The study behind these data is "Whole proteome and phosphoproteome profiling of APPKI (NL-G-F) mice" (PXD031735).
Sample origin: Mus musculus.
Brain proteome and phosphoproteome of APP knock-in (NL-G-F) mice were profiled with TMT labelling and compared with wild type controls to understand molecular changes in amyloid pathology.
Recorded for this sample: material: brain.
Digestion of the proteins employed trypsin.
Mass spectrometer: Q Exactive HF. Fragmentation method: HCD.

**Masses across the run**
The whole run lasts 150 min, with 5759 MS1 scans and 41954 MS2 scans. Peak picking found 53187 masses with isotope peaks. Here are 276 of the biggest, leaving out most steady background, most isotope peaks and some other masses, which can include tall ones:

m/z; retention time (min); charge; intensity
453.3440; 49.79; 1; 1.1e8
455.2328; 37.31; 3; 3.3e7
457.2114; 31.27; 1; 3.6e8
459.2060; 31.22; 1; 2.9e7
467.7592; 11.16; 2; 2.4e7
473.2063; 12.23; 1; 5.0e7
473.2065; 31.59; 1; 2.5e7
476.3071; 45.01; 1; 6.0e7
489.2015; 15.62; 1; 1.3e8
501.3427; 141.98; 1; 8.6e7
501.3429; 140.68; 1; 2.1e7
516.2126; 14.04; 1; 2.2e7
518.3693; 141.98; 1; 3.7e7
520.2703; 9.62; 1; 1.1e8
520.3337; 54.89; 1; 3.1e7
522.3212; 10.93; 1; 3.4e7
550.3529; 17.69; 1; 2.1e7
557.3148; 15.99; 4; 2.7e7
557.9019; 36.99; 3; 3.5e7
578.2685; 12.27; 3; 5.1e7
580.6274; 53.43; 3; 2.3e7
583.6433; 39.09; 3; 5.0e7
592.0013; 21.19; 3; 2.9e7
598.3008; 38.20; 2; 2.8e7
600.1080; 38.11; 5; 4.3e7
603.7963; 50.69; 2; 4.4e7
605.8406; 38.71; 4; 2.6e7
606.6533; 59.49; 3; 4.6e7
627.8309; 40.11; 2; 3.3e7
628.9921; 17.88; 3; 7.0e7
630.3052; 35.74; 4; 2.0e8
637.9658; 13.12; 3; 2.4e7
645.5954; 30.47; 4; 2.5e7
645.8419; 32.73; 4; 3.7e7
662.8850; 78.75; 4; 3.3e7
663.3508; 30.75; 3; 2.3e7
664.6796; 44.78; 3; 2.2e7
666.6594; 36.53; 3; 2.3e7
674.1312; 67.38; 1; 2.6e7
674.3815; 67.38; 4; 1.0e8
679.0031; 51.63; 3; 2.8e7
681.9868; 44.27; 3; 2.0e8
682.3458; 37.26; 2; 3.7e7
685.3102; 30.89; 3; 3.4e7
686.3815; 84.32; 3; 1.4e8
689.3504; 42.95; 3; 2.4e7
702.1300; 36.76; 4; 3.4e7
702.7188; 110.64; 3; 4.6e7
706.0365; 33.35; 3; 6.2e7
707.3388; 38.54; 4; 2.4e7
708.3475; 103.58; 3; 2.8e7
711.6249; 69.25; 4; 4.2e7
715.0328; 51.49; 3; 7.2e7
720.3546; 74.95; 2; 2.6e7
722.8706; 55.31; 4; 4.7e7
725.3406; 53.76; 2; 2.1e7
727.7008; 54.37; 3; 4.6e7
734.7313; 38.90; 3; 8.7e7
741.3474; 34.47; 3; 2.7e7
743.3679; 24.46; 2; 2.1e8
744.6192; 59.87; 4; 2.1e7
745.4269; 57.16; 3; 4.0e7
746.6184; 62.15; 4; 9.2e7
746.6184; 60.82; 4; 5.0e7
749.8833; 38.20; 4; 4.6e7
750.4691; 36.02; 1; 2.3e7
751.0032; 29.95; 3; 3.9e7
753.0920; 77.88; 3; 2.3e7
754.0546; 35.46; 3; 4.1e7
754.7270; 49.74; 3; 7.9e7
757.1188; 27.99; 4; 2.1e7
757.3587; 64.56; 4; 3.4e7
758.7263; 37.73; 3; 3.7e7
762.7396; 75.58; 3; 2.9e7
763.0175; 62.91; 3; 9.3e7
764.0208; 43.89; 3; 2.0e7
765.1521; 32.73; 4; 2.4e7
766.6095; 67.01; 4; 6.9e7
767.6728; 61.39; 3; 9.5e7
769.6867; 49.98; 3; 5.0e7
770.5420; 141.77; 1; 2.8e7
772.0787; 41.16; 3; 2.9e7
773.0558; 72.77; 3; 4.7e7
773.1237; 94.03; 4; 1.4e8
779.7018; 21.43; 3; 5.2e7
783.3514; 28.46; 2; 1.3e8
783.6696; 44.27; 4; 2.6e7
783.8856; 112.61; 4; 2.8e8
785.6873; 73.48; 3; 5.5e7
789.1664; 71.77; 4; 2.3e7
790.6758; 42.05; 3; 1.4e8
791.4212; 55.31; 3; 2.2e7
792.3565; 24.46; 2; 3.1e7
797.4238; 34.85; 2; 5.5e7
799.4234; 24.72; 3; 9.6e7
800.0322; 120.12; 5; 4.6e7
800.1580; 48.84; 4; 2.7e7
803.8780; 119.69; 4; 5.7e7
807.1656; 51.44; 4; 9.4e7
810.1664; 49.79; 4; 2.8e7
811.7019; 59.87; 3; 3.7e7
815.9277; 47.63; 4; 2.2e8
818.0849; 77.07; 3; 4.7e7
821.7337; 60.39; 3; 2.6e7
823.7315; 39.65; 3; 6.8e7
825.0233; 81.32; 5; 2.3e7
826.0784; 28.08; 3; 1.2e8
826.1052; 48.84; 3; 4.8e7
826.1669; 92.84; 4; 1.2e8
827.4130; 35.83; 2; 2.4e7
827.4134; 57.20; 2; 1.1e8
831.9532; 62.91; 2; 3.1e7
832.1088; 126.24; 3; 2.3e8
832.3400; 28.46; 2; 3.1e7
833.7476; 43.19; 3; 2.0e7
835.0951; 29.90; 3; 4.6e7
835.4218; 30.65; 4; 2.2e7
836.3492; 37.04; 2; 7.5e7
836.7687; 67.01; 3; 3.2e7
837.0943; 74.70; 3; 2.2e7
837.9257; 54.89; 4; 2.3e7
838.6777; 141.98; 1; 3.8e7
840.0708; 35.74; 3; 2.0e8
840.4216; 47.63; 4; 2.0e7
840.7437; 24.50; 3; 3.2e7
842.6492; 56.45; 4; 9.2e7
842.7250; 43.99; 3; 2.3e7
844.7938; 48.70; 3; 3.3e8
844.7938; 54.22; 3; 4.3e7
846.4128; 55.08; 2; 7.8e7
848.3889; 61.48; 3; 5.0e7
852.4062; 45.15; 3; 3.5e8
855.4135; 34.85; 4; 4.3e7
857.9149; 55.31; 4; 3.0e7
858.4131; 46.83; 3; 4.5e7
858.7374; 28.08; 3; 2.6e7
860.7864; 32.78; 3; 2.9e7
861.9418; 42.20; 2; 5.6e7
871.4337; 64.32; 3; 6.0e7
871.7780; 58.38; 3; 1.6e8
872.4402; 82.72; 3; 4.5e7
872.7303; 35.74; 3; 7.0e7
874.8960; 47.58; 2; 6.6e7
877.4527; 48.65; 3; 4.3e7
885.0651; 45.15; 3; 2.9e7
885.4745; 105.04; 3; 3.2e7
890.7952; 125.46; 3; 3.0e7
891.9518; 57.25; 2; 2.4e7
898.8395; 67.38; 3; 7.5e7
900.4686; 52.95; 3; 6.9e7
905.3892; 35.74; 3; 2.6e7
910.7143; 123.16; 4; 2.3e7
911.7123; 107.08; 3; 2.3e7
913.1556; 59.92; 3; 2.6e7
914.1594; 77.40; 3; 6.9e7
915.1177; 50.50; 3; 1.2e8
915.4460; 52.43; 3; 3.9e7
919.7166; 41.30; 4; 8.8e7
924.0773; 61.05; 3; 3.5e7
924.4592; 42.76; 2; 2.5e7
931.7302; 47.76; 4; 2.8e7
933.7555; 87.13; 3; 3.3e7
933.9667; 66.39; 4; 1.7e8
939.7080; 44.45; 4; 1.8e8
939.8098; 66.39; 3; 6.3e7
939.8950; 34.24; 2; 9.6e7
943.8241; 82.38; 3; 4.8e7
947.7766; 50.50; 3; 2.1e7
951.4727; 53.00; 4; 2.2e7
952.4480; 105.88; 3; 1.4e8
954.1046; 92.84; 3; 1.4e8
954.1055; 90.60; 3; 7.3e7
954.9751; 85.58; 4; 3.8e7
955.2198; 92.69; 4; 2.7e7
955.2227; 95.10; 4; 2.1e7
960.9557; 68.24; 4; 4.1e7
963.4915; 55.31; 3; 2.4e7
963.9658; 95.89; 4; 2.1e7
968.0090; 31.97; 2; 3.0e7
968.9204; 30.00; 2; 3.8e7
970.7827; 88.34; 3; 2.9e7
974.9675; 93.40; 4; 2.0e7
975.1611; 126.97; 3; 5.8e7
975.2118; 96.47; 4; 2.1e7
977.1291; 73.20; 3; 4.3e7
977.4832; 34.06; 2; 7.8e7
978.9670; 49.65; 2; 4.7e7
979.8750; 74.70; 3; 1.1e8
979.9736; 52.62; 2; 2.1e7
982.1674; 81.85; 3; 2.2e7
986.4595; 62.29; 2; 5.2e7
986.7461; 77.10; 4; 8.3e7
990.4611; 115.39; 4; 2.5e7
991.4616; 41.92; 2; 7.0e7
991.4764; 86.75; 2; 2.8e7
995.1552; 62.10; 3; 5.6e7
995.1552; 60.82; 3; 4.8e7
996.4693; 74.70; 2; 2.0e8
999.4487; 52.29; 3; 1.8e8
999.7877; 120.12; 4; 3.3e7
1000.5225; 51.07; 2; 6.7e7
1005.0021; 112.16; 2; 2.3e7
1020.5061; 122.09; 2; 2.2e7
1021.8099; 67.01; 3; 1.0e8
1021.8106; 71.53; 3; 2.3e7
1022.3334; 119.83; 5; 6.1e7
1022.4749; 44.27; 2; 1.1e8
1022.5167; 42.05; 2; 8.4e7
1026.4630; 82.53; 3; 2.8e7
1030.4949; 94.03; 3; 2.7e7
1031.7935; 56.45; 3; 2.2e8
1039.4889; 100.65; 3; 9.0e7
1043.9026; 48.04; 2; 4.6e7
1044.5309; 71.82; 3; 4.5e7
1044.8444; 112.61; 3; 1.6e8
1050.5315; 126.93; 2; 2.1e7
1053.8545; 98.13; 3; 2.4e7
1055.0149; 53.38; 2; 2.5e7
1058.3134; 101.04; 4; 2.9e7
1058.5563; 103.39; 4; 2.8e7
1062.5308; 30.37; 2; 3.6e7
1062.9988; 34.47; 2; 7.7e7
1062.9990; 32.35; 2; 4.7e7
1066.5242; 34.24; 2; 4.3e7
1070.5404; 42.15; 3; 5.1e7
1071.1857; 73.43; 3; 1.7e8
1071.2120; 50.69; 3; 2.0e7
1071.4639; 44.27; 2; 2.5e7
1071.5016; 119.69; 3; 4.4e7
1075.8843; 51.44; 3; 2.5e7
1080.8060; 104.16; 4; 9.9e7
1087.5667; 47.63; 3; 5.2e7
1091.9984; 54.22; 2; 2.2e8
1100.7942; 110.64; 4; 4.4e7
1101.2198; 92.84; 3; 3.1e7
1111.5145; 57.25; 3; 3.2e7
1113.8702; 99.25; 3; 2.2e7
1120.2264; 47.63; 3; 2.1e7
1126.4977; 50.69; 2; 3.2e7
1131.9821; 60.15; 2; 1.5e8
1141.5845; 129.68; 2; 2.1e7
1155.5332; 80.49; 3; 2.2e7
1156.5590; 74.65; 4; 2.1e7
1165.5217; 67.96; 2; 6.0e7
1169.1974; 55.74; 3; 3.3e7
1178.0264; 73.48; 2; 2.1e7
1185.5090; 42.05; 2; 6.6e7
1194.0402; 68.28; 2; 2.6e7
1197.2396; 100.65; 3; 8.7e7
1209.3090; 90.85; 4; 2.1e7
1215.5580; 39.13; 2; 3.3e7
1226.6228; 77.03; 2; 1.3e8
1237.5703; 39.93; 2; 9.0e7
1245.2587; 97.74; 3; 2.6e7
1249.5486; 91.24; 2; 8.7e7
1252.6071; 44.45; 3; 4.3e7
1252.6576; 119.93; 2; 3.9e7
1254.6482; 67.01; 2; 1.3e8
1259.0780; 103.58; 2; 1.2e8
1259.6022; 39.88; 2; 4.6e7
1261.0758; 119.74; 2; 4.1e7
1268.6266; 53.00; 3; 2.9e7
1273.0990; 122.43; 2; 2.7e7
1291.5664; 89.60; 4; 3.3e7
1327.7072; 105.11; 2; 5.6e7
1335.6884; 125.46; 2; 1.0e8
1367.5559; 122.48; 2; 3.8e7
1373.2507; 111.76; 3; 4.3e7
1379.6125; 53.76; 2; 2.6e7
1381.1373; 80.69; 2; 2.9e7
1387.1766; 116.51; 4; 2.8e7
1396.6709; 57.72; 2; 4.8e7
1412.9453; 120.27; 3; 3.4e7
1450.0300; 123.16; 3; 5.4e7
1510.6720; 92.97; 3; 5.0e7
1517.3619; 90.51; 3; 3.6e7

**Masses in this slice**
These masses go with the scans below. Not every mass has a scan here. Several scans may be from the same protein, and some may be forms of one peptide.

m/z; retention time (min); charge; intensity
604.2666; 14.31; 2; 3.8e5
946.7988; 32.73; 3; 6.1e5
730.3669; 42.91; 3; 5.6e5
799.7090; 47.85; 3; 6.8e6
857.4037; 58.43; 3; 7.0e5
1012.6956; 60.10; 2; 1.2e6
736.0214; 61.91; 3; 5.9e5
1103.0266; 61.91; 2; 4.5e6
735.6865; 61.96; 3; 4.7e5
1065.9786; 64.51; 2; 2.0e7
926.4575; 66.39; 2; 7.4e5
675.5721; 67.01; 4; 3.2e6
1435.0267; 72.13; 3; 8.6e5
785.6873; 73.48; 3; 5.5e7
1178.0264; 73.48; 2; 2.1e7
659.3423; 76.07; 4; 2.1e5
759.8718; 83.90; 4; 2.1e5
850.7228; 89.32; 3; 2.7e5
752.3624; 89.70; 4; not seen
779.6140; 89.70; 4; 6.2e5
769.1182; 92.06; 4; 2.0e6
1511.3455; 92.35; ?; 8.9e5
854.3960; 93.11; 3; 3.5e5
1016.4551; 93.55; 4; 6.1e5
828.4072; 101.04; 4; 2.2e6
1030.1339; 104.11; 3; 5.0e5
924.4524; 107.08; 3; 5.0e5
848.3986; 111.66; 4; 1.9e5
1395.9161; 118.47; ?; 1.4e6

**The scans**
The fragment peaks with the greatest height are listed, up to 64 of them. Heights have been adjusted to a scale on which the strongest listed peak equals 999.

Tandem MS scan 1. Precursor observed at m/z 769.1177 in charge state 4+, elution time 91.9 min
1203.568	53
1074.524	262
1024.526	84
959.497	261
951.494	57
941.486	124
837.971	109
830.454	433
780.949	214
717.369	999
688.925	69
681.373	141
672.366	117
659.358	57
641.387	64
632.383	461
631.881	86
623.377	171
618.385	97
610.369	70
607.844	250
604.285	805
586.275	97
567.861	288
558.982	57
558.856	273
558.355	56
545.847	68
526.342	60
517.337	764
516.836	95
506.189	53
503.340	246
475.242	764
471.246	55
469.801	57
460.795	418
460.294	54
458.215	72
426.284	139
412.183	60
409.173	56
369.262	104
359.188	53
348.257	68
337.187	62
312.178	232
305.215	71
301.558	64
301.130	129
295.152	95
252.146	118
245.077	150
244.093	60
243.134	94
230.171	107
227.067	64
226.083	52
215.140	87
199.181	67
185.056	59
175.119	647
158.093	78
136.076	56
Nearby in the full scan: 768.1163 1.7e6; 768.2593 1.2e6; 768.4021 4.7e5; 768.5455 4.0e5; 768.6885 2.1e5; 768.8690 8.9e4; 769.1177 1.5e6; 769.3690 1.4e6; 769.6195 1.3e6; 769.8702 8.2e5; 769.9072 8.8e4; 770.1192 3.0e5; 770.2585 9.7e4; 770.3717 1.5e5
Fragment assignments: y1 175.119, y2 312.178, y3 475.242, y4 604.285, y5 717.369, y5++ 359.188, y6 830.454, y7 959.497, y8 1074.524, y9 1203.568, b1++ 369.262, b2++ 426.284, b6++ 681.373, y1-NH3 158.093, y2-NH3 295.152, y3-NH3 458.215, y4-H2O 586.275, y7-H2O 941.486, y7-H2O++ 471.246, b3-H3PO4++ 460.795, b4-H3PO4++ 517.337, b5-H3PO4++ 567.861, b5-H2O++ 607.844, b6-H3PO4++ 632.383, b6-H2O++ 672.366, b7-H3PO4++ 688.925, int. IT 215.140, int. NE-H2O 226.083, int. ED-H2O 227.067, int. EI 243.134, int. NE 244.093, int. ED 245.077, int. YH 301.130, immonium Y 136.076, cleaved tag 305.215
Putative peptide: [TMTpro]-K[TMTpro]NS[Phospho]ITEIS[Phospho]DNEDELLEYHR
Confidence in the match: likely
Also possible: [TMTpro]-K[TMTpro]NSIT[Phospho]EIS[Phospho]DNEDELLEYHR, long shot

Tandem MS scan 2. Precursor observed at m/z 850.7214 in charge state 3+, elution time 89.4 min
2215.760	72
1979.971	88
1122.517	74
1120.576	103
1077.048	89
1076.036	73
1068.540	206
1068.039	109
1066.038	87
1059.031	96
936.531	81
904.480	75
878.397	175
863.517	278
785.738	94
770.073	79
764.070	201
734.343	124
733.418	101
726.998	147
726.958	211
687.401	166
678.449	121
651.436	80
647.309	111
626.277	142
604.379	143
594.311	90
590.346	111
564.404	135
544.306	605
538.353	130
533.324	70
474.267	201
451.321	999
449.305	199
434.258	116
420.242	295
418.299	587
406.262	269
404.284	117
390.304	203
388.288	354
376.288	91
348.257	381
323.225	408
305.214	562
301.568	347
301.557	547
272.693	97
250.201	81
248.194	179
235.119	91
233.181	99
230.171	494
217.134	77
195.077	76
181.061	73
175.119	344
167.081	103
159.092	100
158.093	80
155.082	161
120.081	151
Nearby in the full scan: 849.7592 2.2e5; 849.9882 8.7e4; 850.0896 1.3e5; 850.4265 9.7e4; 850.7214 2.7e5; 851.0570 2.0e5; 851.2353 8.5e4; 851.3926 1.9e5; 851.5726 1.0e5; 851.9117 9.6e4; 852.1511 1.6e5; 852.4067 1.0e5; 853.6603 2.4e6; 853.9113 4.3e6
Fragment assignments: y1 451.321, y2 564.404, y3 678.449, y5 936.531, b1 418.299, b2 604.379, b3 733.418, y7-H3PO4 1120.576, a1 390.304, immonium W 159.092, cleaved tag 305.214
Putative peptide: [TMTpro]-LWES[Phospho]M[Oxidation]ERS[Phospho]DEENLK[TMTpro]
Confidence in the match: near certain

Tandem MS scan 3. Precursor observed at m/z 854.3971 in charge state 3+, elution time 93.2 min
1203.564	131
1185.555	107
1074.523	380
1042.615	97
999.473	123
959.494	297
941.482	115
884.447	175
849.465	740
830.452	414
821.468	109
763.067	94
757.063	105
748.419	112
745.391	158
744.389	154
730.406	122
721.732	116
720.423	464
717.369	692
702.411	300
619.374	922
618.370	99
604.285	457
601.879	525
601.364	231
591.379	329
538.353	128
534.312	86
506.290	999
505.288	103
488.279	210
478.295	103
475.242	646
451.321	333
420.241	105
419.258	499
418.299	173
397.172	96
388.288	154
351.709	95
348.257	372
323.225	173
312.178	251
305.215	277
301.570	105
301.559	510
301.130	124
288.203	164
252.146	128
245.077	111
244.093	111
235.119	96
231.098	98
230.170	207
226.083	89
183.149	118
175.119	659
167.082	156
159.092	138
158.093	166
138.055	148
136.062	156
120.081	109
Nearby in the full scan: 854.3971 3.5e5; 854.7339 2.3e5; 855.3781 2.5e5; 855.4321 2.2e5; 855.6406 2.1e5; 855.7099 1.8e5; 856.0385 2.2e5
Fragment assignments: y1 175.119, y2 312.178, y3 475.242, y4 604.285, y5 717.369, y6 830.452, y7 959.494, y8 1074.523, y9 1203.564, b1 419.258, b2 506.290, b3 619.374, b4 720.423, b5 849.465, y1-NH3 158.093, y7-H2O 941.482, y9-H2O 1185.555, b2-H2O 488.279, b3-H2O 601.364, b4-H2O 702.411, a2 478.295, a3 591.379, a5 821.468, int. NE-H2O 226.083, int. TE 231.098, int. NE 244.093, int. ED 245.077, int. YH 301.130, cleaved tag 305.215
Putative peptide: [TMTpro]-NSITEIS[Phospho]DNEDELLEYHR
Confidence in the match: near certain

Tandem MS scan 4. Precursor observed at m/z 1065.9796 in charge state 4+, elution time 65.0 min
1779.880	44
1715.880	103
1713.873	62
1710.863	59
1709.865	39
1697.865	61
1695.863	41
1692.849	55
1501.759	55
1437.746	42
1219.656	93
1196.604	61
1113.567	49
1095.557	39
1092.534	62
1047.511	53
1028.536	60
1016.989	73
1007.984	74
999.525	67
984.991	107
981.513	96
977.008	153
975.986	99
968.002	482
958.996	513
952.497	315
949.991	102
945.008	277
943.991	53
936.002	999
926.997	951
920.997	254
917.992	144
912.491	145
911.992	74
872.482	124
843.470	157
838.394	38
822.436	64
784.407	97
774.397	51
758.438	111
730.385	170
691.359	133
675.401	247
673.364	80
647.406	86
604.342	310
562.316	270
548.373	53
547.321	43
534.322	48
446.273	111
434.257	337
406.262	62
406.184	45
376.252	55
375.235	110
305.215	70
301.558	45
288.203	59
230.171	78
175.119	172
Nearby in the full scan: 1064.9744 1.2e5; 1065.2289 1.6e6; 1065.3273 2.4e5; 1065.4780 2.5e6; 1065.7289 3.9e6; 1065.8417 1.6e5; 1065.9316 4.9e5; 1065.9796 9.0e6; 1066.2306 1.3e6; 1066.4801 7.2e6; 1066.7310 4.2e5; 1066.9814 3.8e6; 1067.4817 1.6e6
Fragment assignments: no assignments
Putative peptide: not identified

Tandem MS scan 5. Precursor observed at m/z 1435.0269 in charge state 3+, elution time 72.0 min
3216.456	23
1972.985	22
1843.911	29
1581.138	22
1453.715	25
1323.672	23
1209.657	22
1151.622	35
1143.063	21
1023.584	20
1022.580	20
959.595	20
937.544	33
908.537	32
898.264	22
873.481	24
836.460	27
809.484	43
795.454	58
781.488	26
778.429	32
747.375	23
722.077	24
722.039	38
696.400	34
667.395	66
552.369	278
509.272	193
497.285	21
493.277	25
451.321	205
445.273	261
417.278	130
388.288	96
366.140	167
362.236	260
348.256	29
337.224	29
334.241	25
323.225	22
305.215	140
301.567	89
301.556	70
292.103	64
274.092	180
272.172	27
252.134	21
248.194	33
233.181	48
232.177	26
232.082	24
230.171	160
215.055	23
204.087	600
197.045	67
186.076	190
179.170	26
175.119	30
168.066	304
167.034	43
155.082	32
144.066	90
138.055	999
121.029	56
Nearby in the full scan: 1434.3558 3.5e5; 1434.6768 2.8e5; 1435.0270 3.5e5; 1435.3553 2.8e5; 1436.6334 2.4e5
Fragment assignments: y1 451.321, y2 552.369, y3 667.395, y4 795.454, y5 908.537, y6 1022.580, y7 1151.622, y9 1323.672, b1 362.236, b2 509.272, b6 873.481, y4-NH3 778.429, b2-CH4SO 445.273, b5-CH4SO 696.400, b6-CH4SO 809.484, b7-CH4SO 937.544, a1 334.241, int. PPG 252.134, int. PPGLQ 493.277, cleaved tag 305.215, y6 isotope 1023.584
Putative peptide: [TMTpro]-GM[Oxidation]PPGLQGQS[Phospho]VSSGSSEIK[TMTpro]SDDEGDENLQDTK[TMTpro] at M+2
Confidence in the match: long shot
Also possible: [TMTpro]-GM[Oxidation]PPGLQGQSVSSGSSEIK[TMTpro]S[Phospho]DDEGDENLQDTK[TMTpro] at M+2, long shot; [TMTpro]-GM[Oxidation]PPGLQGQSVS[Phospho]SGSSEIK[TMTpro]SDDEGDENLQDTK[TMTpro] at M+2, long shot; [TMTpro]-GM[Oxidation]PPGLQGQSVSSGSS[Phospho]EIK[TMTpro]SDDEGDENLQDTK[TMTpro] at M+2, long shot

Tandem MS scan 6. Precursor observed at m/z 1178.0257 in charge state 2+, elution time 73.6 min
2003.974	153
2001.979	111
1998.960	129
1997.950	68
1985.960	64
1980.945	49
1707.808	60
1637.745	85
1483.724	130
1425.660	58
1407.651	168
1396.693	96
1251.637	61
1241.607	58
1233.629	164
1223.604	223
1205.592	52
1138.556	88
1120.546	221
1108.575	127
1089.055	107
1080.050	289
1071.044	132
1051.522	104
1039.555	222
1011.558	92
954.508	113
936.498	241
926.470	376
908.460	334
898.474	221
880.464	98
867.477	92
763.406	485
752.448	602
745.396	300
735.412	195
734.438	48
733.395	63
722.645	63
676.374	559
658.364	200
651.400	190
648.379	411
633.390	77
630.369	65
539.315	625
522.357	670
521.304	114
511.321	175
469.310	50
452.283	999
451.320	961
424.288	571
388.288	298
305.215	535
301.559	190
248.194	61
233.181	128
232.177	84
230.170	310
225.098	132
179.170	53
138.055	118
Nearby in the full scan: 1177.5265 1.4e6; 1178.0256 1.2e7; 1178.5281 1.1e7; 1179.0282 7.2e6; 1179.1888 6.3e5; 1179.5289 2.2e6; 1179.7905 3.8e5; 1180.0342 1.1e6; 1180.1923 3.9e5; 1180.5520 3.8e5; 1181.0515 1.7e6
Fragment assignments: y1 451.320, y2 522.357, y3 651.400, y4 752.448, y5 867.477, b1 452.283, b2 539.315, b3 676.374, b4 763.406, b5 926.470, b6 1039.555, y3-H2O 633.390, y4-H2O 734.438, y6-H3PO4 936.498, y7-H3PO4 1051.522, b2-H2O 521.304, b3-H2O 658.364, b4-H2O 745.396, b5-H2O 908.460, b7-H3PO4 1108.575, b8-H3PO4 1223.604, a1 424.288, a2 511.321, a3 648.379, a4 735.412, a5 898.474, a6 1011.558, int. SH 225.098, cleaved tag 305.215
Putative peptide: [TMTpro]-FSHSYLS[Phospho]DS[Phospho]DTEAK[TMTpro]
Confidence in the match: near certain

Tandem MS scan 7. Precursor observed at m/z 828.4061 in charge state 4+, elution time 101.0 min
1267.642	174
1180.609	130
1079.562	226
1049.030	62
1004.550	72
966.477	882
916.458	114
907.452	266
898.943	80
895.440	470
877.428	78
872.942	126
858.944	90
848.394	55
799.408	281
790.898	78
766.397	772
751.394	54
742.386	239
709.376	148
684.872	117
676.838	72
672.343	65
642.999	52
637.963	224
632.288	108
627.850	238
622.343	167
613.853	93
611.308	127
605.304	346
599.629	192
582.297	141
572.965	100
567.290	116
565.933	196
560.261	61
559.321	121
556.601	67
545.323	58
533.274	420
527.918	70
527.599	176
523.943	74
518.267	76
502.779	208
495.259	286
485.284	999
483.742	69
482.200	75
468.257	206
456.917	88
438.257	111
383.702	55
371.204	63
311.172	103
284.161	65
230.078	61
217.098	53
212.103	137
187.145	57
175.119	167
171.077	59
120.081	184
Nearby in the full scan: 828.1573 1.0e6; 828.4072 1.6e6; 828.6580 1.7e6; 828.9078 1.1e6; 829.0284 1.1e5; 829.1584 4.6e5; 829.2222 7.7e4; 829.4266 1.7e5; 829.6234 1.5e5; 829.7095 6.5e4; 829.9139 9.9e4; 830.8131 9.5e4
Fragment assignments: y1 175.119, y4 485.284, y5 622.343, y6 709.376, y7 766.397, y7++ 383.702, y8 895.440, y9 966.477, y9++ 483.742, y10 1079.562, y11 1180.609, y12 1267.642, b8++ 676.838, b10+++ 527.918, b11++ 848.394, b11+++ 565.933, y3-NH3 371.204, y4-NH3 468.257, y8-H2O 877.428, y11-NH3++ 582.297, b5-H3PO4++ 438.257, b6-H3PO4 1004.550, b6-H3PO4++ 502.779, b7-H3PO4++ 559.321, b8-H3PO4++ 627.850, b9-H3PO4++ 684.872, b10-H3PO4++ 742.386, b11-H3PO4++ 799.408, b12-H3PO4++ 872.942, b13-H3PO4++ 916.458, int. PN 212.103, int. ND 230.078, int. PNV 311.172, immonium F 120.081
Putative peptide: [TMTpro]-FRT[Phospho]PSELHNDNFSLSTIAEGSHPNVR at M+1
Confidence in the match: likely
Also possible: [TMTpro]-FRTPS[Phospho]ELHNDNFSLSTIAEGSHPNVR at M+1, long shot

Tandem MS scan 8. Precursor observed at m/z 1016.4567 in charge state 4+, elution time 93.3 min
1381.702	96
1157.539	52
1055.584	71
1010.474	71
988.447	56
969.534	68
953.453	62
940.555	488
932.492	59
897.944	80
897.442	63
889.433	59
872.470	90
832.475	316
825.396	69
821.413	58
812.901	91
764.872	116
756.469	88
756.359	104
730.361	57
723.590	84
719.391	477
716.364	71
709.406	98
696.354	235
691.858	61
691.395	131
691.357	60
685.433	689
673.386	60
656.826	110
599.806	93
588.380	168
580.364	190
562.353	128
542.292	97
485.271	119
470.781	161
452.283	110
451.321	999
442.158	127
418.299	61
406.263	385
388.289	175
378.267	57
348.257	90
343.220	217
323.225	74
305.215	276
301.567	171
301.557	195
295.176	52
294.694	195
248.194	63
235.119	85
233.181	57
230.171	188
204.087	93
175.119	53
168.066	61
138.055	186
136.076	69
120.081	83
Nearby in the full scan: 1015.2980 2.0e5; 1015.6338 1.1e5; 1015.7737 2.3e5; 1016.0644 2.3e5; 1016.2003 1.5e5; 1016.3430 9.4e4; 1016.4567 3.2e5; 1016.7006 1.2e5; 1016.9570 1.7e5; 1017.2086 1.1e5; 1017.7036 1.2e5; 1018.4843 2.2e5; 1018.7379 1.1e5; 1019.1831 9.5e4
Fragment assignments: y1 451.321, y2 588.380, y2++ 294.694, y3 685.433, y3++ 343.220, y4 756.469, y6 940.555, y6++ 470.781, y7 1055.584, y10 1381.702, y10++ 691.357, b1 406.263, b4 719.391, b5 832.475, b6 969.534, b6++ 485.271, b7++ 542.292, b8++ 599.806, b9++ 656.826, b10++ 730.361, b11-H3PO4++ 764.872, b12-H3PO4++ 821.413, a1 378.267, a3 562.353, a4 691.395, int. HP 235.119, int. PNDD 442.158, immonium F 120.081, cleaved tag 305.215, y10++ isotope 691.858
Putative peptide: [TMTpro]-TPSELHNDNFS[Phospho]LS[Phospho]TIAEGS[Phospho]HPNDDPSAPHK[TMTpro]
Confidence in the match: long shot
Also possible: [TMTpro]-TPSELHNDNFS[Phospho]LST[Phospho]IAEGS[Phospho]HPNDDPSAPHK[TMTpro], long shot; [TMTpro]-TPSELHNDNFS[Phospho]LS[Phospho]T[Phospho]IAEGSHPNDDPSAPHK[TMTpro], long shot

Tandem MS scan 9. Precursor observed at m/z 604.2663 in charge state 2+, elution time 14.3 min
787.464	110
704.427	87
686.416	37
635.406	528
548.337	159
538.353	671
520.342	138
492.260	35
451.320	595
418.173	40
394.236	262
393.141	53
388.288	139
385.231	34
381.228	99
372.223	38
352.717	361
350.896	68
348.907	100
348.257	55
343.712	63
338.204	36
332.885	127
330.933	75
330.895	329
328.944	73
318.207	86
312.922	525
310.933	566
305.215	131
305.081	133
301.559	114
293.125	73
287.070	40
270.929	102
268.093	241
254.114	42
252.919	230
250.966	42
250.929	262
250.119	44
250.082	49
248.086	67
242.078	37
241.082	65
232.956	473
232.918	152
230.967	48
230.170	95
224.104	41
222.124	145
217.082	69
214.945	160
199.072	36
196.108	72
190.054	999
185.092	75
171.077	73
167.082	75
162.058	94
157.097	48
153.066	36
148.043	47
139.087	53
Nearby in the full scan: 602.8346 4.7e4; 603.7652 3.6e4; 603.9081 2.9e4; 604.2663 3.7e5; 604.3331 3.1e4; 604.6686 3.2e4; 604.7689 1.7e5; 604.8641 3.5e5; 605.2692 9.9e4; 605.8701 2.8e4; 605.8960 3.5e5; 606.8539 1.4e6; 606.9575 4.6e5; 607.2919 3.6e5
Fragment assignments: y1 451.320, y2 538.353, y3 635.406, b1 190.054, b2 305.081, y2-H2O 520.342, y4-H3PO4 704.427, y4-H3PO4++ 352.717, b2-CH4SO 241.082, b2-H2O 287.070, a1 162.058, cleaved tag 305.215
Putative peptide: [Acetyl]-M[Oxidation]DTS[Phospho]PSK[TMTpro]
Confidence in the match: near certain

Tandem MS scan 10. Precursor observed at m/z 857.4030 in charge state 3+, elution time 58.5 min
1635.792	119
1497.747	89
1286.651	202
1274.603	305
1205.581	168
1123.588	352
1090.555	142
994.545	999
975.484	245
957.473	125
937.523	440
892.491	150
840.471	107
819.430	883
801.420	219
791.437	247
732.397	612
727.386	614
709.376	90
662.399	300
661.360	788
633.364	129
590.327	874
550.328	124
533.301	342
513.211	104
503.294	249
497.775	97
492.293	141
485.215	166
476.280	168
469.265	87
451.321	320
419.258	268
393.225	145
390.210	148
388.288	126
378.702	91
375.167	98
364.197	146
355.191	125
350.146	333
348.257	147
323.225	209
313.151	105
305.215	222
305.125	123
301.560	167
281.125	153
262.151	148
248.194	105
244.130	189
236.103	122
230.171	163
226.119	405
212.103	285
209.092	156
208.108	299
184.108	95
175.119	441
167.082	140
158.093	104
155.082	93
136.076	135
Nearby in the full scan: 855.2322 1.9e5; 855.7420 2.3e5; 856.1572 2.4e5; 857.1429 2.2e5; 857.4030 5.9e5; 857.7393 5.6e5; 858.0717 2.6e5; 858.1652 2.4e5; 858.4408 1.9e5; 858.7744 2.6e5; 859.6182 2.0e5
Fragment assignments: y1 175.119, y2 262.151, y3 390.210, y4 503.294, y5 590.327, y6 727.386, y6++ 364.197, y7 840.471, y8 937.523, y8++ 469.265, y9 994.545, y9++ 497.775, y10 1123.588, y11 1286.651, y13 1497.747, b1 419.258, b2 476.280, b3 533.301, b4 661.360, b5 732.397, b6 819.430, y1-NH3 158.093, y6-H2O 709.376, y6-H2O++ 355.191, b6-H2O 801.420, b8-H3PO4 975.484, a4 633.364, a6 791.437, int. GP 155.082, int. PN-CO 184.108, int. PN 212.103, int. PNY 375.167, immonium Y 136.076, cleaved tag 305.215
Putative peptide: [TMTpro]-NGGQASSS[Phospho]PNYEGPLHSLQSR
Confidence in the match: very likely
Also possible: [TMTpro]-NGGQASS[Phospho]SPNYEGPLHSLQSR, long shot

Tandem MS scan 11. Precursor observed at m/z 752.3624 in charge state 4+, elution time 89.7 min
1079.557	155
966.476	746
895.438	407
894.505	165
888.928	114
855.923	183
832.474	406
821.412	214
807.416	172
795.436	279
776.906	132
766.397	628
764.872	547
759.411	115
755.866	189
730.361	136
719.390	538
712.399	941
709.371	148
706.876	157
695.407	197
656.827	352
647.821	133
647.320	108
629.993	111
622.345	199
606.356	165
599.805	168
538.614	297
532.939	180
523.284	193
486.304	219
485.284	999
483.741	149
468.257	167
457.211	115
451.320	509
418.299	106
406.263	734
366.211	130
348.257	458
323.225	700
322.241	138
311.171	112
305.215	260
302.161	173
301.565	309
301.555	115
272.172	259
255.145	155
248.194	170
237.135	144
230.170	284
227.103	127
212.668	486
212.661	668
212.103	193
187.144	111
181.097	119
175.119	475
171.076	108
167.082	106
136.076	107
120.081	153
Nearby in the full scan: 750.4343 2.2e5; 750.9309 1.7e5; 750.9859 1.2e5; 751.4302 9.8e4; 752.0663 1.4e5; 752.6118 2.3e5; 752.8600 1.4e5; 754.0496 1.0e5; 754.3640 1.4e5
Fragment assignments: y1 175.119, y4 485.284, y5 622.345, y6 709.371, y7 766.397, y8 895.438, y9 966.476, y9++ 483.741, y10 1079.557, b1 406.263, b4 719.390, b5 832.474, b8++ 599.805, b9++ 656.827, b10++ 730.361, y4-NH3 468.257, b9-H2O++ 647.821, b11-H3PO4++ 764.872, b12-H3PO4++ 821.412, int. PN 212.103, int. PNV 311.171, immonium F 120.081, cleaved tag 305.215
Putative peptide: [TMTpro]-TPSELHNDNFS[Phospho]LSTIAEGSHPNVR
Confidence in the match: very likely

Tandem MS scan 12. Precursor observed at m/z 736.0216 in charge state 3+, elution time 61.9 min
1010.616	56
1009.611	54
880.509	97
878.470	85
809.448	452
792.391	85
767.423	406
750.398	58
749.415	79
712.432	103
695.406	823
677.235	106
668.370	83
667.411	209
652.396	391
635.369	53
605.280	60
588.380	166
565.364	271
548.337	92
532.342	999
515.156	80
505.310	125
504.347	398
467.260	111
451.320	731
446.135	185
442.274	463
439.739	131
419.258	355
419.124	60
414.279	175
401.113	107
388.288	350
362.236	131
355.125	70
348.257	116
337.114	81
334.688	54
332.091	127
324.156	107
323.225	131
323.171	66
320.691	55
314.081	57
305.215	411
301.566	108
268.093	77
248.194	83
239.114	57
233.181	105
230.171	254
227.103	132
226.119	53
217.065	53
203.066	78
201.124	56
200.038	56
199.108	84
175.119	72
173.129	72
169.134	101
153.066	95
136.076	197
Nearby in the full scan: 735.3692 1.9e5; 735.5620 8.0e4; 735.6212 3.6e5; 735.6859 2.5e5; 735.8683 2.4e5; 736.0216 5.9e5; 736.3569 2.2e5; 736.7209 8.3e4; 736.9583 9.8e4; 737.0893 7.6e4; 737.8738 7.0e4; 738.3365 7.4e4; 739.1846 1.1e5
Fragment assignments: y1 451.320, y2 565.364, y3 652.396, y4 767.423, y5 880.509, b1 362.236, b2 419.258, b3 532.342, b4 695.406, b5 809.448, y2-NH3 548.337, y3-NH3 635.369, y4-H2O 749.415, y4-NH3 750.398, b6-H3PO4 878.470, a3 504.347, a4 667.411, int. SL-CO 173.129, int. SL 201.124, int. DS 203.066, immonium Y 136.076, cleaved tag 305.215
Putative peptide: [TMTpro]-GGLYNS[Phospho]M[Oxidation]DSLDSNK[TMTpro] at M+1
Confidence in the match: very likely

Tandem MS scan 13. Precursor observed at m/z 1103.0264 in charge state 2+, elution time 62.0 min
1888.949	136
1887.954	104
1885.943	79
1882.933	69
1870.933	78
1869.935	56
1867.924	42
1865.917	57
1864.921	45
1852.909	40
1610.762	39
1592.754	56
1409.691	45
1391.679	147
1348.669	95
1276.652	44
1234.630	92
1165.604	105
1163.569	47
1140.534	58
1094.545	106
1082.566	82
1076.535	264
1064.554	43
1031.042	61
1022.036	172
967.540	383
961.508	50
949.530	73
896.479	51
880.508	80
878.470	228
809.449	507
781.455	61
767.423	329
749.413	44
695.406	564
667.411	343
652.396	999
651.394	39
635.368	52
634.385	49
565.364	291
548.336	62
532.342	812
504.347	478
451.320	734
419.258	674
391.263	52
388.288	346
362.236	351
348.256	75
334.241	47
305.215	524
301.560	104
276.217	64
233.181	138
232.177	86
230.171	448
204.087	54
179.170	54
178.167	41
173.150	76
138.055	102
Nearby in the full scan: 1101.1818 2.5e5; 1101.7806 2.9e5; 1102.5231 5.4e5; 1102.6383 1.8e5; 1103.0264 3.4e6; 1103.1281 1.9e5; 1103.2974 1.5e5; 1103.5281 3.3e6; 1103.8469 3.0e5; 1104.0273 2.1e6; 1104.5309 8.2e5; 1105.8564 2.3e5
Fragment assignments: y1 451.320, y2 565.364, y3 652.396, y4 767.423, y5 880.508, y6 967.540, y7 1082.566, b1 362.236, b2 419.258, b3 532.342, b4 695.406, b5 809.449, y2-NH3 548.336, y3-H2O 634.385, y3-NH3 635.368, y4-H2O 749.413, y6-H2O 949.530, y7-H2O 1064.554, y8-CH4SO 1165.604, b6-H3PO4 878.470, b8-H3PO4 1140.534, a1 334.241, a2 391.263, a3 504.347, a4 667.411, a5 781.455, cleaved tag 305.215
Putative peptide: [TMTpro]-GGLYNS[Phospho]M[Oxidation]DSLDSNK[TMTpro]
Confidence in the match: very likely

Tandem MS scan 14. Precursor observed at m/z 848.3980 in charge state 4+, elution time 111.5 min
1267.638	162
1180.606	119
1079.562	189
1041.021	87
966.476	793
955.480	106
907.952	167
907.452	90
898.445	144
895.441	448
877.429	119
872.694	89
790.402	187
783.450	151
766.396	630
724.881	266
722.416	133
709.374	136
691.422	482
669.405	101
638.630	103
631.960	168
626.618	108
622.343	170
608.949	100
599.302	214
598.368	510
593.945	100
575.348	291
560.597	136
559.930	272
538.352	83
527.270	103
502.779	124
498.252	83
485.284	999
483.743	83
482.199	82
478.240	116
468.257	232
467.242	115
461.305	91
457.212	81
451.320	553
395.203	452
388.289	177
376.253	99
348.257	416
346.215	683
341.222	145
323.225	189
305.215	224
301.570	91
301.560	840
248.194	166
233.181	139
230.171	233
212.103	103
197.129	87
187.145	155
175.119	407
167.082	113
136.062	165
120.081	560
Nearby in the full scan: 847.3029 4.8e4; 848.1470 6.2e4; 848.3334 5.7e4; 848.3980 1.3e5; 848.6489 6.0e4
Fragment assignments: y1 175.119, y4 485.284, y5 622.343, y6 709.374, y7 766.396, y8 895.441, y9 966.476, y9++ 483.743, y10 1079.562, y11 1180.606, y12 1267.638, b3++ 395.203, y4-NH3 468.257, y8-H2O 877.429, b3-H3PO4 691.422, b3-H3PO4++ 346.215, b5-H3PO4 955.480, b5-H3PO4++ 478.240, b7-H3PO4++ 599.302, int. PN 212.103, immonium F 120.081, cleaved tag 305.215
Putative peptide: [TMTpro]-FRT[Phospho]PS[Phospho]ELHNDNFSLSTIAEGSHPNVR at M+1
Confidence in the match: very likely

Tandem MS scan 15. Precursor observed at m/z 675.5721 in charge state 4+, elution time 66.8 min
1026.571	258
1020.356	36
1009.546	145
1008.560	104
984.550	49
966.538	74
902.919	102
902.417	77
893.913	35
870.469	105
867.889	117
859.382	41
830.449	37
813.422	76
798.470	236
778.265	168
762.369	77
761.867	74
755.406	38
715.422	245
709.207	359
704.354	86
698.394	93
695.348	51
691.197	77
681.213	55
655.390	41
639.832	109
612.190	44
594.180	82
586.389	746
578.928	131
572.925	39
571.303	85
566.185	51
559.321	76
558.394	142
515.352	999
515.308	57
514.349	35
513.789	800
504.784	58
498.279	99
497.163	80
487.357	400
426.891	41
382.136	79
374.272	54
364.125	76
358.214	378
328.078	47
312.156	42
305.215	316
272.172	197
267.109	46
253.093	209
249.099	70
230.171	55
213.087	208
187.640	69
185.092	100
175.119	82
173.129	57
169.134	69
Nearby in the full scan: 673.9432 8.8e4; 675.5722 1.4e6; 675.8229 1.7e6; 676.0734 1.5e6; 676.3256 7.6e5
Fragment assignments: y1 175.119, y2 272.172, y4 515.308, y6 715.422, y6++ 358.214, y7 830.449, y9 1026.571, y9++ 513.789, y10++ 571.303, y11++ 639.832, y11+++ 426.891, y12++ 704.354, y13++ 761.867, b2 515.352, b3 586.389, b5 798.470, y4-NH3 498.279, y6-NH3 698.394, y7-NH3 813.422, y9-H2O 1008.560, y9-NH3 1009.546, y9-H2O++ 504.784, y12-H2O++ 695.348, y16-H3PO4++ 902.417, a1 374.272, a2 487.357, a3 558.394, int. PD-CO 185.092, int. PD 213.087, int. EH-H2O 249.099, int. HD 253.093, int. EH 267.109, int. DPV 312.156, int. DEH-H2O 364.125, int. DEH 382.136, int. DDEH 497.163, cleaved tag 305.215, y13++ isotope 762.369, y16-H3PO4++ isotope 902.919
Putative peptide: [TMTpro]-PLAPDPS[Phospho]DDEHDPVDSISRPR
Confidence in the match: near certain

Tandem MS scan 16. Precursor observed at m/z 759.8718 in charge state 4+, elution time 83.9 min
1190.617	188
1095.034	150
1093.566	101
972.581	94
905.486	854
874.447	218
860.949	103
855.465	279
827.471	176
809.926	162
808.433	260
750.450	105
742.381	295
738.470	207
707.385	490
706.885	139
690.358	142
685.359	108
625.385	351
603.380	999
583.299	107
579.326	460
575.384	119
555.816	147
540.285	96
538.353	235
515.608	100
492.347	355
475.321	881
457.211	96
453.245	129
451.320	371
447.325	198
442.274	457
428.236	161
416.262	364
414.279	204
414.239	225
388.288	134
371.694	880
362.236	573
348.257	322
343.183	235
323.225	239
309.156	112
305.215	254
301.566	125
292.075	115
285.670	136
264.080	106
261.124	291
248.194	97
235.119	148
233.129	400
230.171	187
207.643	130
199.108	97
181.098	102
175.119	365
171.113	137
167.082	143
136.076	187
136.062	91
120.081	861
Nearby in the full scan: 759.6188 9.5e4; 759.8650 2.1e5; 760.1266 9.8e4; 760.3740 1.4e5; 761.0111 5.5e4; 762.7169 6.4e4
Fragment assignments: y1 175.119, y4 416.262, y5 579.326, y6 707.385, y7 808.433, y8 905.486, y8++ 453.245, y10 1093.566, y11 1190.617, b1 362.236, b2 475.321, b3 603.380, b4 750.450, y6-NH3 690.358, b12-H3PO4++ 809.926, b13-H3PO4++ 874.447, a2 447.325, a3 575.384, int. TP-CO 171.113, int. TP-H2O 181.098, int. TP 199.108, immonium F 120.081, immonium Y 136.076, cleaved tag 305.215
Putative peptide: [TMTpro]-GLQFGS[Phospho]SFQRHSEPSTPTQYGALR at M+1
Confidence in the match: toss-up
Also possible: [TMTpro]-GLQFGSSFQRHS[Phospho]EPSTPTQYGALR at M+1, long shot; [TMTpro]-GLQFGSS[Phospho]FQRHSEPSTPTQYGALR at M+1, long shot

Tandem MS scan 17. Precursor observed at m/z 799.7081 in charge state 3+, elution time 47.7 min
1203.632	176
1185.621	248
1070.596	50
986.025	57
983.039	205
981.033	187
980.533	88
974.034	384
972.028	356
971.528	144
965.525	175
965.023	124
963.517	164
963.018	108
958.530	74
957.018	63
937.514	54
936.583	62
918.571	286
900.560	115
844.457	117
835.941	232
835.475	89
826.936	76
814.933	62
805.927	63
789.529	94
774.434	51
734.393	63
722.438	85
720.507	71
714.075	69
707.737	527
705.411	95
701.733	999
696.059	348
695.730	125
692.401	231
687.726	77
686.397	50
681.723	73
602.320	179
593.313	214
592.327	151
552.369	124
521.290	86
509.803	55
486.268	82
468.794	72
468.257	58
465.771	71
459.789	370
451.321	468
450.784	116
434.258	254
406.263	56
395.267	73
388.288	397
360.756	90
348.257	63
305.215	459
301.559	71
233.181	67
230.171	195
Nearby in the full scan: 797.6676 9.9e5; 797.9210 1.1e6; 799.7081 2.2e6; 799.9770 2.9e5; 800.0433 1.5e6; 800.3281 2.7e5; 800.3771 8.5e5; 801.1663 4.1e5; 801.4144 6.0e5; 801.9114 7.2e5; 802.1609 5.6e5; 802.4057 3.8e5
Fragment assignments: y1 451.321, y3 720.507, y3++ 360.756, b1 434.258, b2 521.290, b3 592.327, b4 705.411, y4-H3PO4 789.529, y4-H3PO4++ 395.267, y5-H3PO4 918.571, y5-H3PO4++ 459.789, b5-H3PO4 774.434, b6-H3PO4++ 465.771, a1 406.263, cleaved tag 305.215
Putative peptide: [TMTpro]-ESALS[Phospho]RAS[Phospho]DES[Phospho]LRK[TMTpro]
Confidence in the match: long shot

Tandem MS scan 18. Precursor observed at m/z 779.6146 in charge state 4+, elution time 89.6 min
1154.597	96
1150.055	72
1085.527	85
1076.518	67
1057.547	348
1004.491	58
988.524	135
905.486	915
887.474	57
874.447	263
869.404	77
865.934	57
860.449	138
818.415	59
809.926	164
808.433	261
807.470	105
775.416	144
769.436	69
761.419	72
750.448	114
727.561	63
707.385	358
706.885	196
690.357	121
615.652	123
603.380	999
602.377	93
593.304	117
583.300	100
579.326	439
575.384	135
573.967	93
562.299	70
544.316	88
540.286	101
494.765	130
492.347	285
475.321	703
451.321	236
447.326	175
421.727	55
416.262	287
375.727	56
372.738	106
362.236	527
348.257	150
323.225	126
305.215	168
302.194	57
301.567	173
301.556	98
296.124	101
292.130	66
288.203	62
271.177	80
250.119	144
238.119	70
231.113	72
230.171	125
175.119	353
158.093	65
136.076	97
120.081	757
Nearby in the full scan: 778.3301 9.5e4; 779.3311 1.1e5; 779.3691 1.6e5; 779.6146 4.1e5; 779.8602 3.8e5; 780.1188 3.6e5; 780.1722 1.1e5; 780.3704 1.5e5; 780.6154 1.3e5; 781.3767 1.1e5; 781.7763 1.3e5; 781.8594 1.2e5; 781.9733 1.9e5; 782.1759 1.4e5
Fragment assignments: y1 175.119, y2 288.203, y4 416.262, y5 579.326, y6 707.385, y7 808.433, y8 905.486, b1 362.236, b2 475.321, b3 603.380, b4 750.448, b5 807.470, b10++ 706.885, b11++ 775.416, y1-NH3 158.093, y2-NH3 271.177, y5-NH3 562.299, y6-NH3 690.357, y8-H2O 887.474, y9-H3PO4 988.524, y9-H3PO4++ 494.765, b12-H3PO4++ 809.926, b13-H3PO4++ 874.447, a2 447.326, a3 575.384, int. QY 292.130, immonium F 120.081, immonium Y 136.076, cleaved tag 305.215
Putative peptide: [TMTpro]-GLQFGSSFQRHS[Phospho]EPST[Phospho]PTQYGALR
Confidence in the match: very likely
Also possible: [TMTpro]-GLQFGS[Phospho]SFQRHSEPST[Phospho]PTQYGALR, long shot

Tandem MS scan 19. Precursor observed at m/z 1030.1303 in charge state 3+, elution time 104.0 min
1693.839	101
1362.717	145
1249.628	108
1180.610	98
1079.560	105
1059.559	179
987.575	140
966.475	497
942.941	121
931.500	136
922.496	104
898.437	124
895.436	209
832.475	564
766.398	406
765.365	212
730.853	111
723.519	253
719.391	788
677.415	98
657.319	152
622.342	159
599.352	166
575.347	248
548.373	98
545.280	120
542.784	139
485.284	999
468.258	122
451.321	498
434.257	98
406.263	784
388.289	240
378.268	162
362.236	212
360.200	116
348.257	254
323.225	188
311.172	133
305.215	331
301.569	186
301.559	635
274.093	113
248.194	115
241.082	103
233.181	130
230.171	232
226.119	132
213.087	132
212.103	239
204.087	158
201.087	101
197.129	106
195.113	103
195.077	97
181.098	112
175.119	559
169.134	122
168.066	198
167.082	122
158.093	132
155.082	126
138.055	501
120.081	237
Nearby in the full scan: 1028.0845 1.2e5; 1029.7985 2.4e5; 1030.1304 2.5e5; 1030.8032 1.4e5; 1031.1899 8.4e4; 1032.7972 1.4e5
Fragment assignments: y1 175.119, y4 485.284, y5 622.342, y7 766.398, y8 895.436, y9 966.475, y10 1079.560, y11 1180.610, b1 406.263, b4 719.391, b5 832.475, b7++ 542.784, b9++ 657.319, b10++ 730.853, y1-NH3 158.093, y4-NH3 468.258, y12-H3PO4 1249.628, y13-H3PO4 1362.717, b11-H3PO4++ 765.365, a1 378.268, int. AE 201.087, int. PN 212.103, int. PNV 311.172, immonium F 120.081, cleaved tag 305.215
Putative peptide: [TMTpro]-TPSELHN[Deamidated]DNFS[Phospho]LS[Phospho]TIAEGSHPNVR at M+1
Confidence in the match: very likely

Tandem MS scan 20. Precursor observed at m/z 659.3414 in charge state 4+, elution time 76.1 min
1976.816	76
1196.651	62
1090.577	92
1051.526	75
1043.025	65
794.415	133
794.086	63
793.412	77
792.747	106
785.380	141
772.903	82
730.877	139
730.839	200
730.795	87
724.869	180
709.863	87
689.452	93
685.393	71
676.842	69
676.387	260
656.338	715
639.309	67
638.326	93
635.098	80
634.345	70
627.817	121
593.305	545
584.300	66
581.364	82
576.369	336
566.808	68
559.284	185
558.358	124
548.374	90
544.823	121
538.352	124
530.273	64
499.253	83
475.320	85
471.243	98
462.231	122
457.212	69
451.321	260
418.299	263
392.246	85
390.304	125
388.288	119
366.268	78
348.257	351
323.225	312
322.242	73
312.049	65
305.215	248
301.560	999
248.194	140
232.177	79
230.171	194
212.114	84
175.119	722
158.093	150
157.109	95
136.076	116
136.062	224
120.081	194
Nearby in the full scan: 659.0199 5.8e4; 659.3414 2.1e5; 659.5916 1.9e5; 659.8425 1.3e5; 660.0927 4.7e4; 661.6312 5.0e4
Fragment assignments: y1 175.119, y4 462.231, y5 559.284, y6 656.338, y7 785.380, y8++ 471.243, y10++ 593.305, b1 418.299, b2 475.320, b3 576.369, b4 689.452, b7++ 544.823, y1-H2O 157.109, y1-NH3 158.093, y6-H2O 638.326, y6-NH3 639.309, y10-H2O++ 584.300, y11-H3PO4++ 627.817, y13-H3PO4++ 724.869, b3-H2O 558.358, b10-H3PO4++ 676.387, a1 390.304, a3 548.374, int. PFRE 530.273, immonium F 120.081, cleaved tag 305.215
Putative peptide: [TMTpro]-IGTLQDRPPS[Phospho]PFREPPGTER
Confidence in the match: near certain

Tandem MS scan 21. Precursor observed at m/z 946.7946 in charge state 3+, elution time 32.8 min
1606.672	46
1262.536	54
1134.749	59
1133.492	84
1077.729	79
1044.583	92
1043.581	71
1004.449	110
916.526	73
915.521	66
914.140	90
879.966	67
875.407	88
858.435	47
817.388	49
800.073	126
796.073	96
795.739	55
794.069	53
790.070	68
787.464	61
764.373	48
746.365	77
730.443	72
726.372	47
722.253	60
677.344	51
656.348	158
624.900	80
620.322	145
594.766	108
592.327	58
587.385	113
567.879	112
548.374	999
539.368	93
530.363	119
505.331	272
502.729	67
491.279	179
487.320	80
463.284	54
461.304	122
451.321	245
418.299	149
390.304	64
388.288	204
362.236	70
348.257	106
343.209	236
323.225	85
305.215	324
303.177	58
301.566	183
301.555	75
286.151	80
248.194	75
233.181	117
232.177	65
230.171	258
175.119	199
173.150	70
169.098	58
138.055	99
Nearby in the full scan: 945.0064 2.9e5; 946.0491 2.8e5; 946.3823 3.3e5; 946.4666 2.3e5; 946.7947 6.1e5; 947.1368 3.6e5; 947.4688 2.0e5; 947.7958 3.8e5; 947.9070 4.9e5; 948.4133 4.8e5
Fragment assignments: y1 451.321, y2 548.374, y4 1077.729, y4++ 539.368, y5 1134.749, y5++ 567.879, y6++ 624.900, b1 362.236, b2 491.279, b3 620.322, b4 677.344, y2-H2O 530.363, b5-H3PO4 746.365, b6-H3PO4 875.407, b7-H3PO4 1004.449, b8-H3PO4 1133.492, b9-H3PO4 1262.536, b12-H3PO4 1606.672, a2 463.284, a3 592.327, parent-H3PO4+++ 914.140, int. GPK[TMTpro] 587.385, cleaved tag 305.215
Putative peptide: [TMTpro]-GEEGS[Phospho]EEEETENGPK[TMTpro]PK[TMTpro]
Confidence in the match: very likely

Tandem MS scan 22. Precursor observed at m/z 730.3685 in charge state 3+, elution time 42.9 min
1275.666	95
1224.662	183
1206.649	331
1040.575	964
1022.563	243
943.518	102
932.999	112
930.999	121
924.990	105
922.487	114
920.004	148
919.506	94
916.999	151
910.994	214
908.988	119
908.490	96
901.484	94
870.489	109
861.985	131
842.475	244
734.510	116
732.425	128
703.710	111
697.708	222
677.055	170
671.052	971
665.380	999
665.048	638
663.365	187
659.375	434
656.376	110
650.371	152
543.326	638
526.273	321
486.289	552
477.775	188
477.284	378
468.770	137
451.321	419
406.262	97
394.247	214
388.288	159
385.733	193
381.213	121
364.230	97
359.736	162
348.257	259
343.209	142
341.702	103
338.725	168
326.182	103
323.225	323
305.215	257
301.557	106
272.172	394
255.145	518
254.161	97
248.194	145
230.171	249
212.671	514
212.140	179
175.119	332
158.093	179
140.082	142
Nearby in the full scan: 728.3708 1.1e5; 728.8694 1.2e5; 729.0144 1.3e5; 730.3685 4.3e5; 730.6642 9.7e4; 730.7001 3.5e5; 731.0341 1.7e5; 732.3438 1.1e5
Fragment assignments: y1 175.119, y2 272.172, y3 343.209, y5 543.326, y8 842.475, y9 943.518, y10 1040.575, b3++ 359.736, y1-NH3 158.093, y2-H2O 254.161, y2-NH3 255.145, y3-NH3 326.182, y10-H2O 1022.563, y12-H3PO4 1206.649, b4-H3PO4++ 394.247, b6-H3PO4++ 526.273, parent-H3PO4+++ 697.708, cleaved tag 305.215
Putative peptide: [TMTpro]-RTRS[Phospho]PS[Phospho]PTLGESLAPR
Confidence in the match: near certain

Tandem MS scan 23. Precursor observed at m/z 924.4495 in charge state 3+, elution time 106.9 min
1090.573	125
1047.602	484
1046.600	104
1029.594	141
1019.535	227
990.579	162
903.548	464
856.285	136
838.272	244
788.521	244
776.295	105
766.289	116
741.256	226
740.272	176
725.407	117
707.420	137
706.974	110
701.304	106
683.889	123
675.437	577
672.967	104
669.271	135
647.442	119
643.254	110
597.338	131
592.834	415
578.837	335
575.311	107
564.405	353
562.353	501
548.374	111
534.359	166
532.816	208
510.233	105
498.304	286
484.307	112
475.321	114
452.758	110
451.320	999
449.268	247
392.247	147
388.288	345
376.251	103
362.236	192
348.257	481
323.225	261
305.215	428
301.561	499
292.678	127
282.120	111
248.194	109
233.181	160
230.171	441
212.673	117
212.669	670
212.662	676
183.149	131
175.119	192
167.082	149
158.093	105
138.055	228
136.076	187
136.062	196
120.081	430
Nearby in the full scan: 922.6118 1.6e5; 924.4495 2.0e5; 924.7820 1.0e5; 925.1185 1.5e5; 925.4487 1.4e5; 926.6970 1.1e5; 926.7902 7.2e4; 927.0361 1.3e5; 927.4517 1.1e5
Fragment assignments: y1 451.320, y2 564.405, b1 362.236, b2 449.268, b3 562.353, b4 675.437, b5 788.521, b6 903.548, b7 990.579, b8 1047.602, b9++ 592.834, b8-H2O 1029.594, b11-H3PO4++ 683.889, a3 534.359, a4 647.442, int. SGH 282.120, cleaved tag 305.215
Putative peptide: [TMTpro]-GSIILDSGHLS[Phospho]TASS[Phospho]SDDLK[TMTpro]
Confidence in the match: long shot
Also possible: [TMTpro]-GSIILDSGHLS[Phospho]TAS[Phospho]SSDDLK[TMTpro], long shot; [TMTpro]-GSIILDSGHLS[Phospho]TASSS[Phospho]DDLK[TMTpro], long shot; [TMTpro]-GSIILDSGHLS[Phospho]T[Phospho]ASSSDDLK[TMTpro], long shot

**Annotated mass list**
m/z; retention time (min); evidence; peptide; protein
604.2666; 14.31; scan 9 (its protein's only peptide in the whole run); [Acetyl]-M[Oxidation]DTS[Phospho]PSK[TMTpro]; Slc35g2 (rests on one peptide)
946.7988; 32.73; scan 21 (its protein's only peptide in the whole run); [TMTpro]-GEEGS[Phospho]EEEETENGPK[TMTpro]PK[TMTpro]; Ctr9 (rests on one peptide)
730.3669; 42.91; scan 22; [TMTpro]-RTRS[Phospho]PS[Phospho]PTLGESLAPR; Phldb1
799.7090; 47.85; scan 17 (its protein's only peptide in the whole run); [TMTpro]-ESALS[Phospho]RAS[Phospho]DES[Phospho]LRK[TMTpro] (only a guess); Slc20a2, if the peptide is right (rests on one peptide)
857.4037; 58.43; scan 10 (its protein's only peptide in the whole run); [TMTpro]-NGGQASSS[Phospho]PNYEGPLHSLQSR (site uncertain); Tcf4 (rests on one peptide)
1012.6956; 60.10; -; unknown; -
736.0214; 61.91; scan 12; [TMTpro]-GGLYNS[Phospho]M[Oxidation]DSLDSNK[TMTpro] at M+1; Dlgap2
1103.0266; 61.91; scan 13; [TMTpro]-GGLYNS[Phospho]M[Oxidation]DSLDSNK[TMTpro]; Dlgap2
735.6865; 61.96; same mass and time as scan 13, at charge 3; [TMTpro]-GGLYNS[Phospho]M[Oxidation]DSLDSNK[TMTpro]; Dlgap2
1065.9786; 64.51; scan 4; unknown; -
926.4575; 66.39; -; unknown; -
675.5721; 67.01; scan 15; [TMTpro]-PLAPDPS[Phospho]DDEHDPVDSISRPR; Myo18a
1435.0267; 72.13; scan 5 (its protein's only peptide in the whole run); [TMTpro]-GM[Oxidation]PPGLQGQS[Phospho]VSSGSSEIK[TMTpro]SDDEGDENLQDTK[TMTpro] at M+2 (only a guess); Tcf4, if the peptide is right (rests on one peptide)
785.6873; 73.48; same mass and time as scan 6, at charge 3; [TMTpro]-FSHSYLS[Phospho]DS[Phospho]DTEAK[TMTpro]; Myo18a
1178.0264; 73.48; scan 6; [TMTpro]-FSHSYLS[Phospho]DS[Phospho]DTEAK[TMTpro]; Myo18a
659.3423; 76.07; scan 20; [TMTpro]-IGTLQDRPPS[Phospho]PFREPPGTER; Phldb1
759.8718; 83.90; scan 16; [TMTpro]-GLQFGS[Phospho]SFQRHSEPSTPTQYGALR at M+1 (site uncertain); Dlgap2
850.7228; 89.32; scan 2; [TMTpro]-LWES[Phospho]M[Oxidation]ERS[Phospho]DEENLK[TMTpro]; Phldb1
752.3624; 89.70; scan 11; [TMTpro]-TPSELHNDNFS[Phospho]LSTIAEGSHPNVR; Cspg5
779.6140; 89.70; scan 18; [TMTpro]-GLQFGSSFQRHS[Phospho]EPST[Phospho]PTQYGALR (site uncertain); Dlgap2
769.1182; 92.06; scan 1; [TMTpro]-K[TMTpro]NS[Phospho]ITEIS[Phospho]DNEDELLEYHR (site uncertain); Phldb1
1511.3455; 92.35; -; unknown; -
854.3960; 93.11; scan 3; [TMTpro]-NSITEIS[Phospho]DNEDELLEYHR; Phldb1
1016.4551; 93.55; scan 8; [TMTpro]-TPSELHNDNFS[Phospho]LS[Phospho]TIAEGS[Phospho]HPNDDPSAPHK[TMTpro] (site uncertain); a variant or close relative of Cspg5
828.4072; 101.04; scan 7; [TMTpro]-FRT[Phospho]PSELHNDNFSLSTIAEGSHPNVR at M+1 (site uncertain); Cspg5
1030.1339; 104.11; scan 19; [TMTpro]-TPSELHN[Deamidated]DNFS[Phospho]LS[Phospho]TIAEGSHPNVR at M+1; Cspg5
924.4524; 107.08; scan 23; [TMTpro]-GSIILDSGHLS[Phospho]TASS[Phospho]SDDLK[TMTpro] (site uncertain); Myo18a
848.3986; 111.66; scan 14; [TMTpro]-FRT[Phospho]PS[Phospho]ELHNDNFSLSTIAEGSHPNVR at M+1; Cspg5
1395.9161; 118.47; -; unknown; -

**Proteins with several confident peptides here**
- Scans 1, 2, 3, 20 and 22: 5 peptides of Pleckstrin homology-like domain family B member 1 (Phldb1, Q6PDH0). These scans cover residues 396-415, 517-532, 578-596 and 680-693 of its 1371 residues.
- Scans 6, 15 and 23: 3 peptides of Unconventional myosin-XVIIIa (Myo18a, Q9JMH9). These scans cover residues 88-107 and 2010-2044 of its 2050 residues.
- Scans 7, 8, 11, 14 and 19: 3 peptides of Chondroitin sulfate proteoglycan 5 (Cspg5, Q71M36) or of its close relatives.
- Scans 12, 13, 16 and 18: 2 peptides of Disks large-associated protein 2 (Dlgap2, Q8BJ42). These scans cover residues 662-675 and 800-823 of its 1059 residues.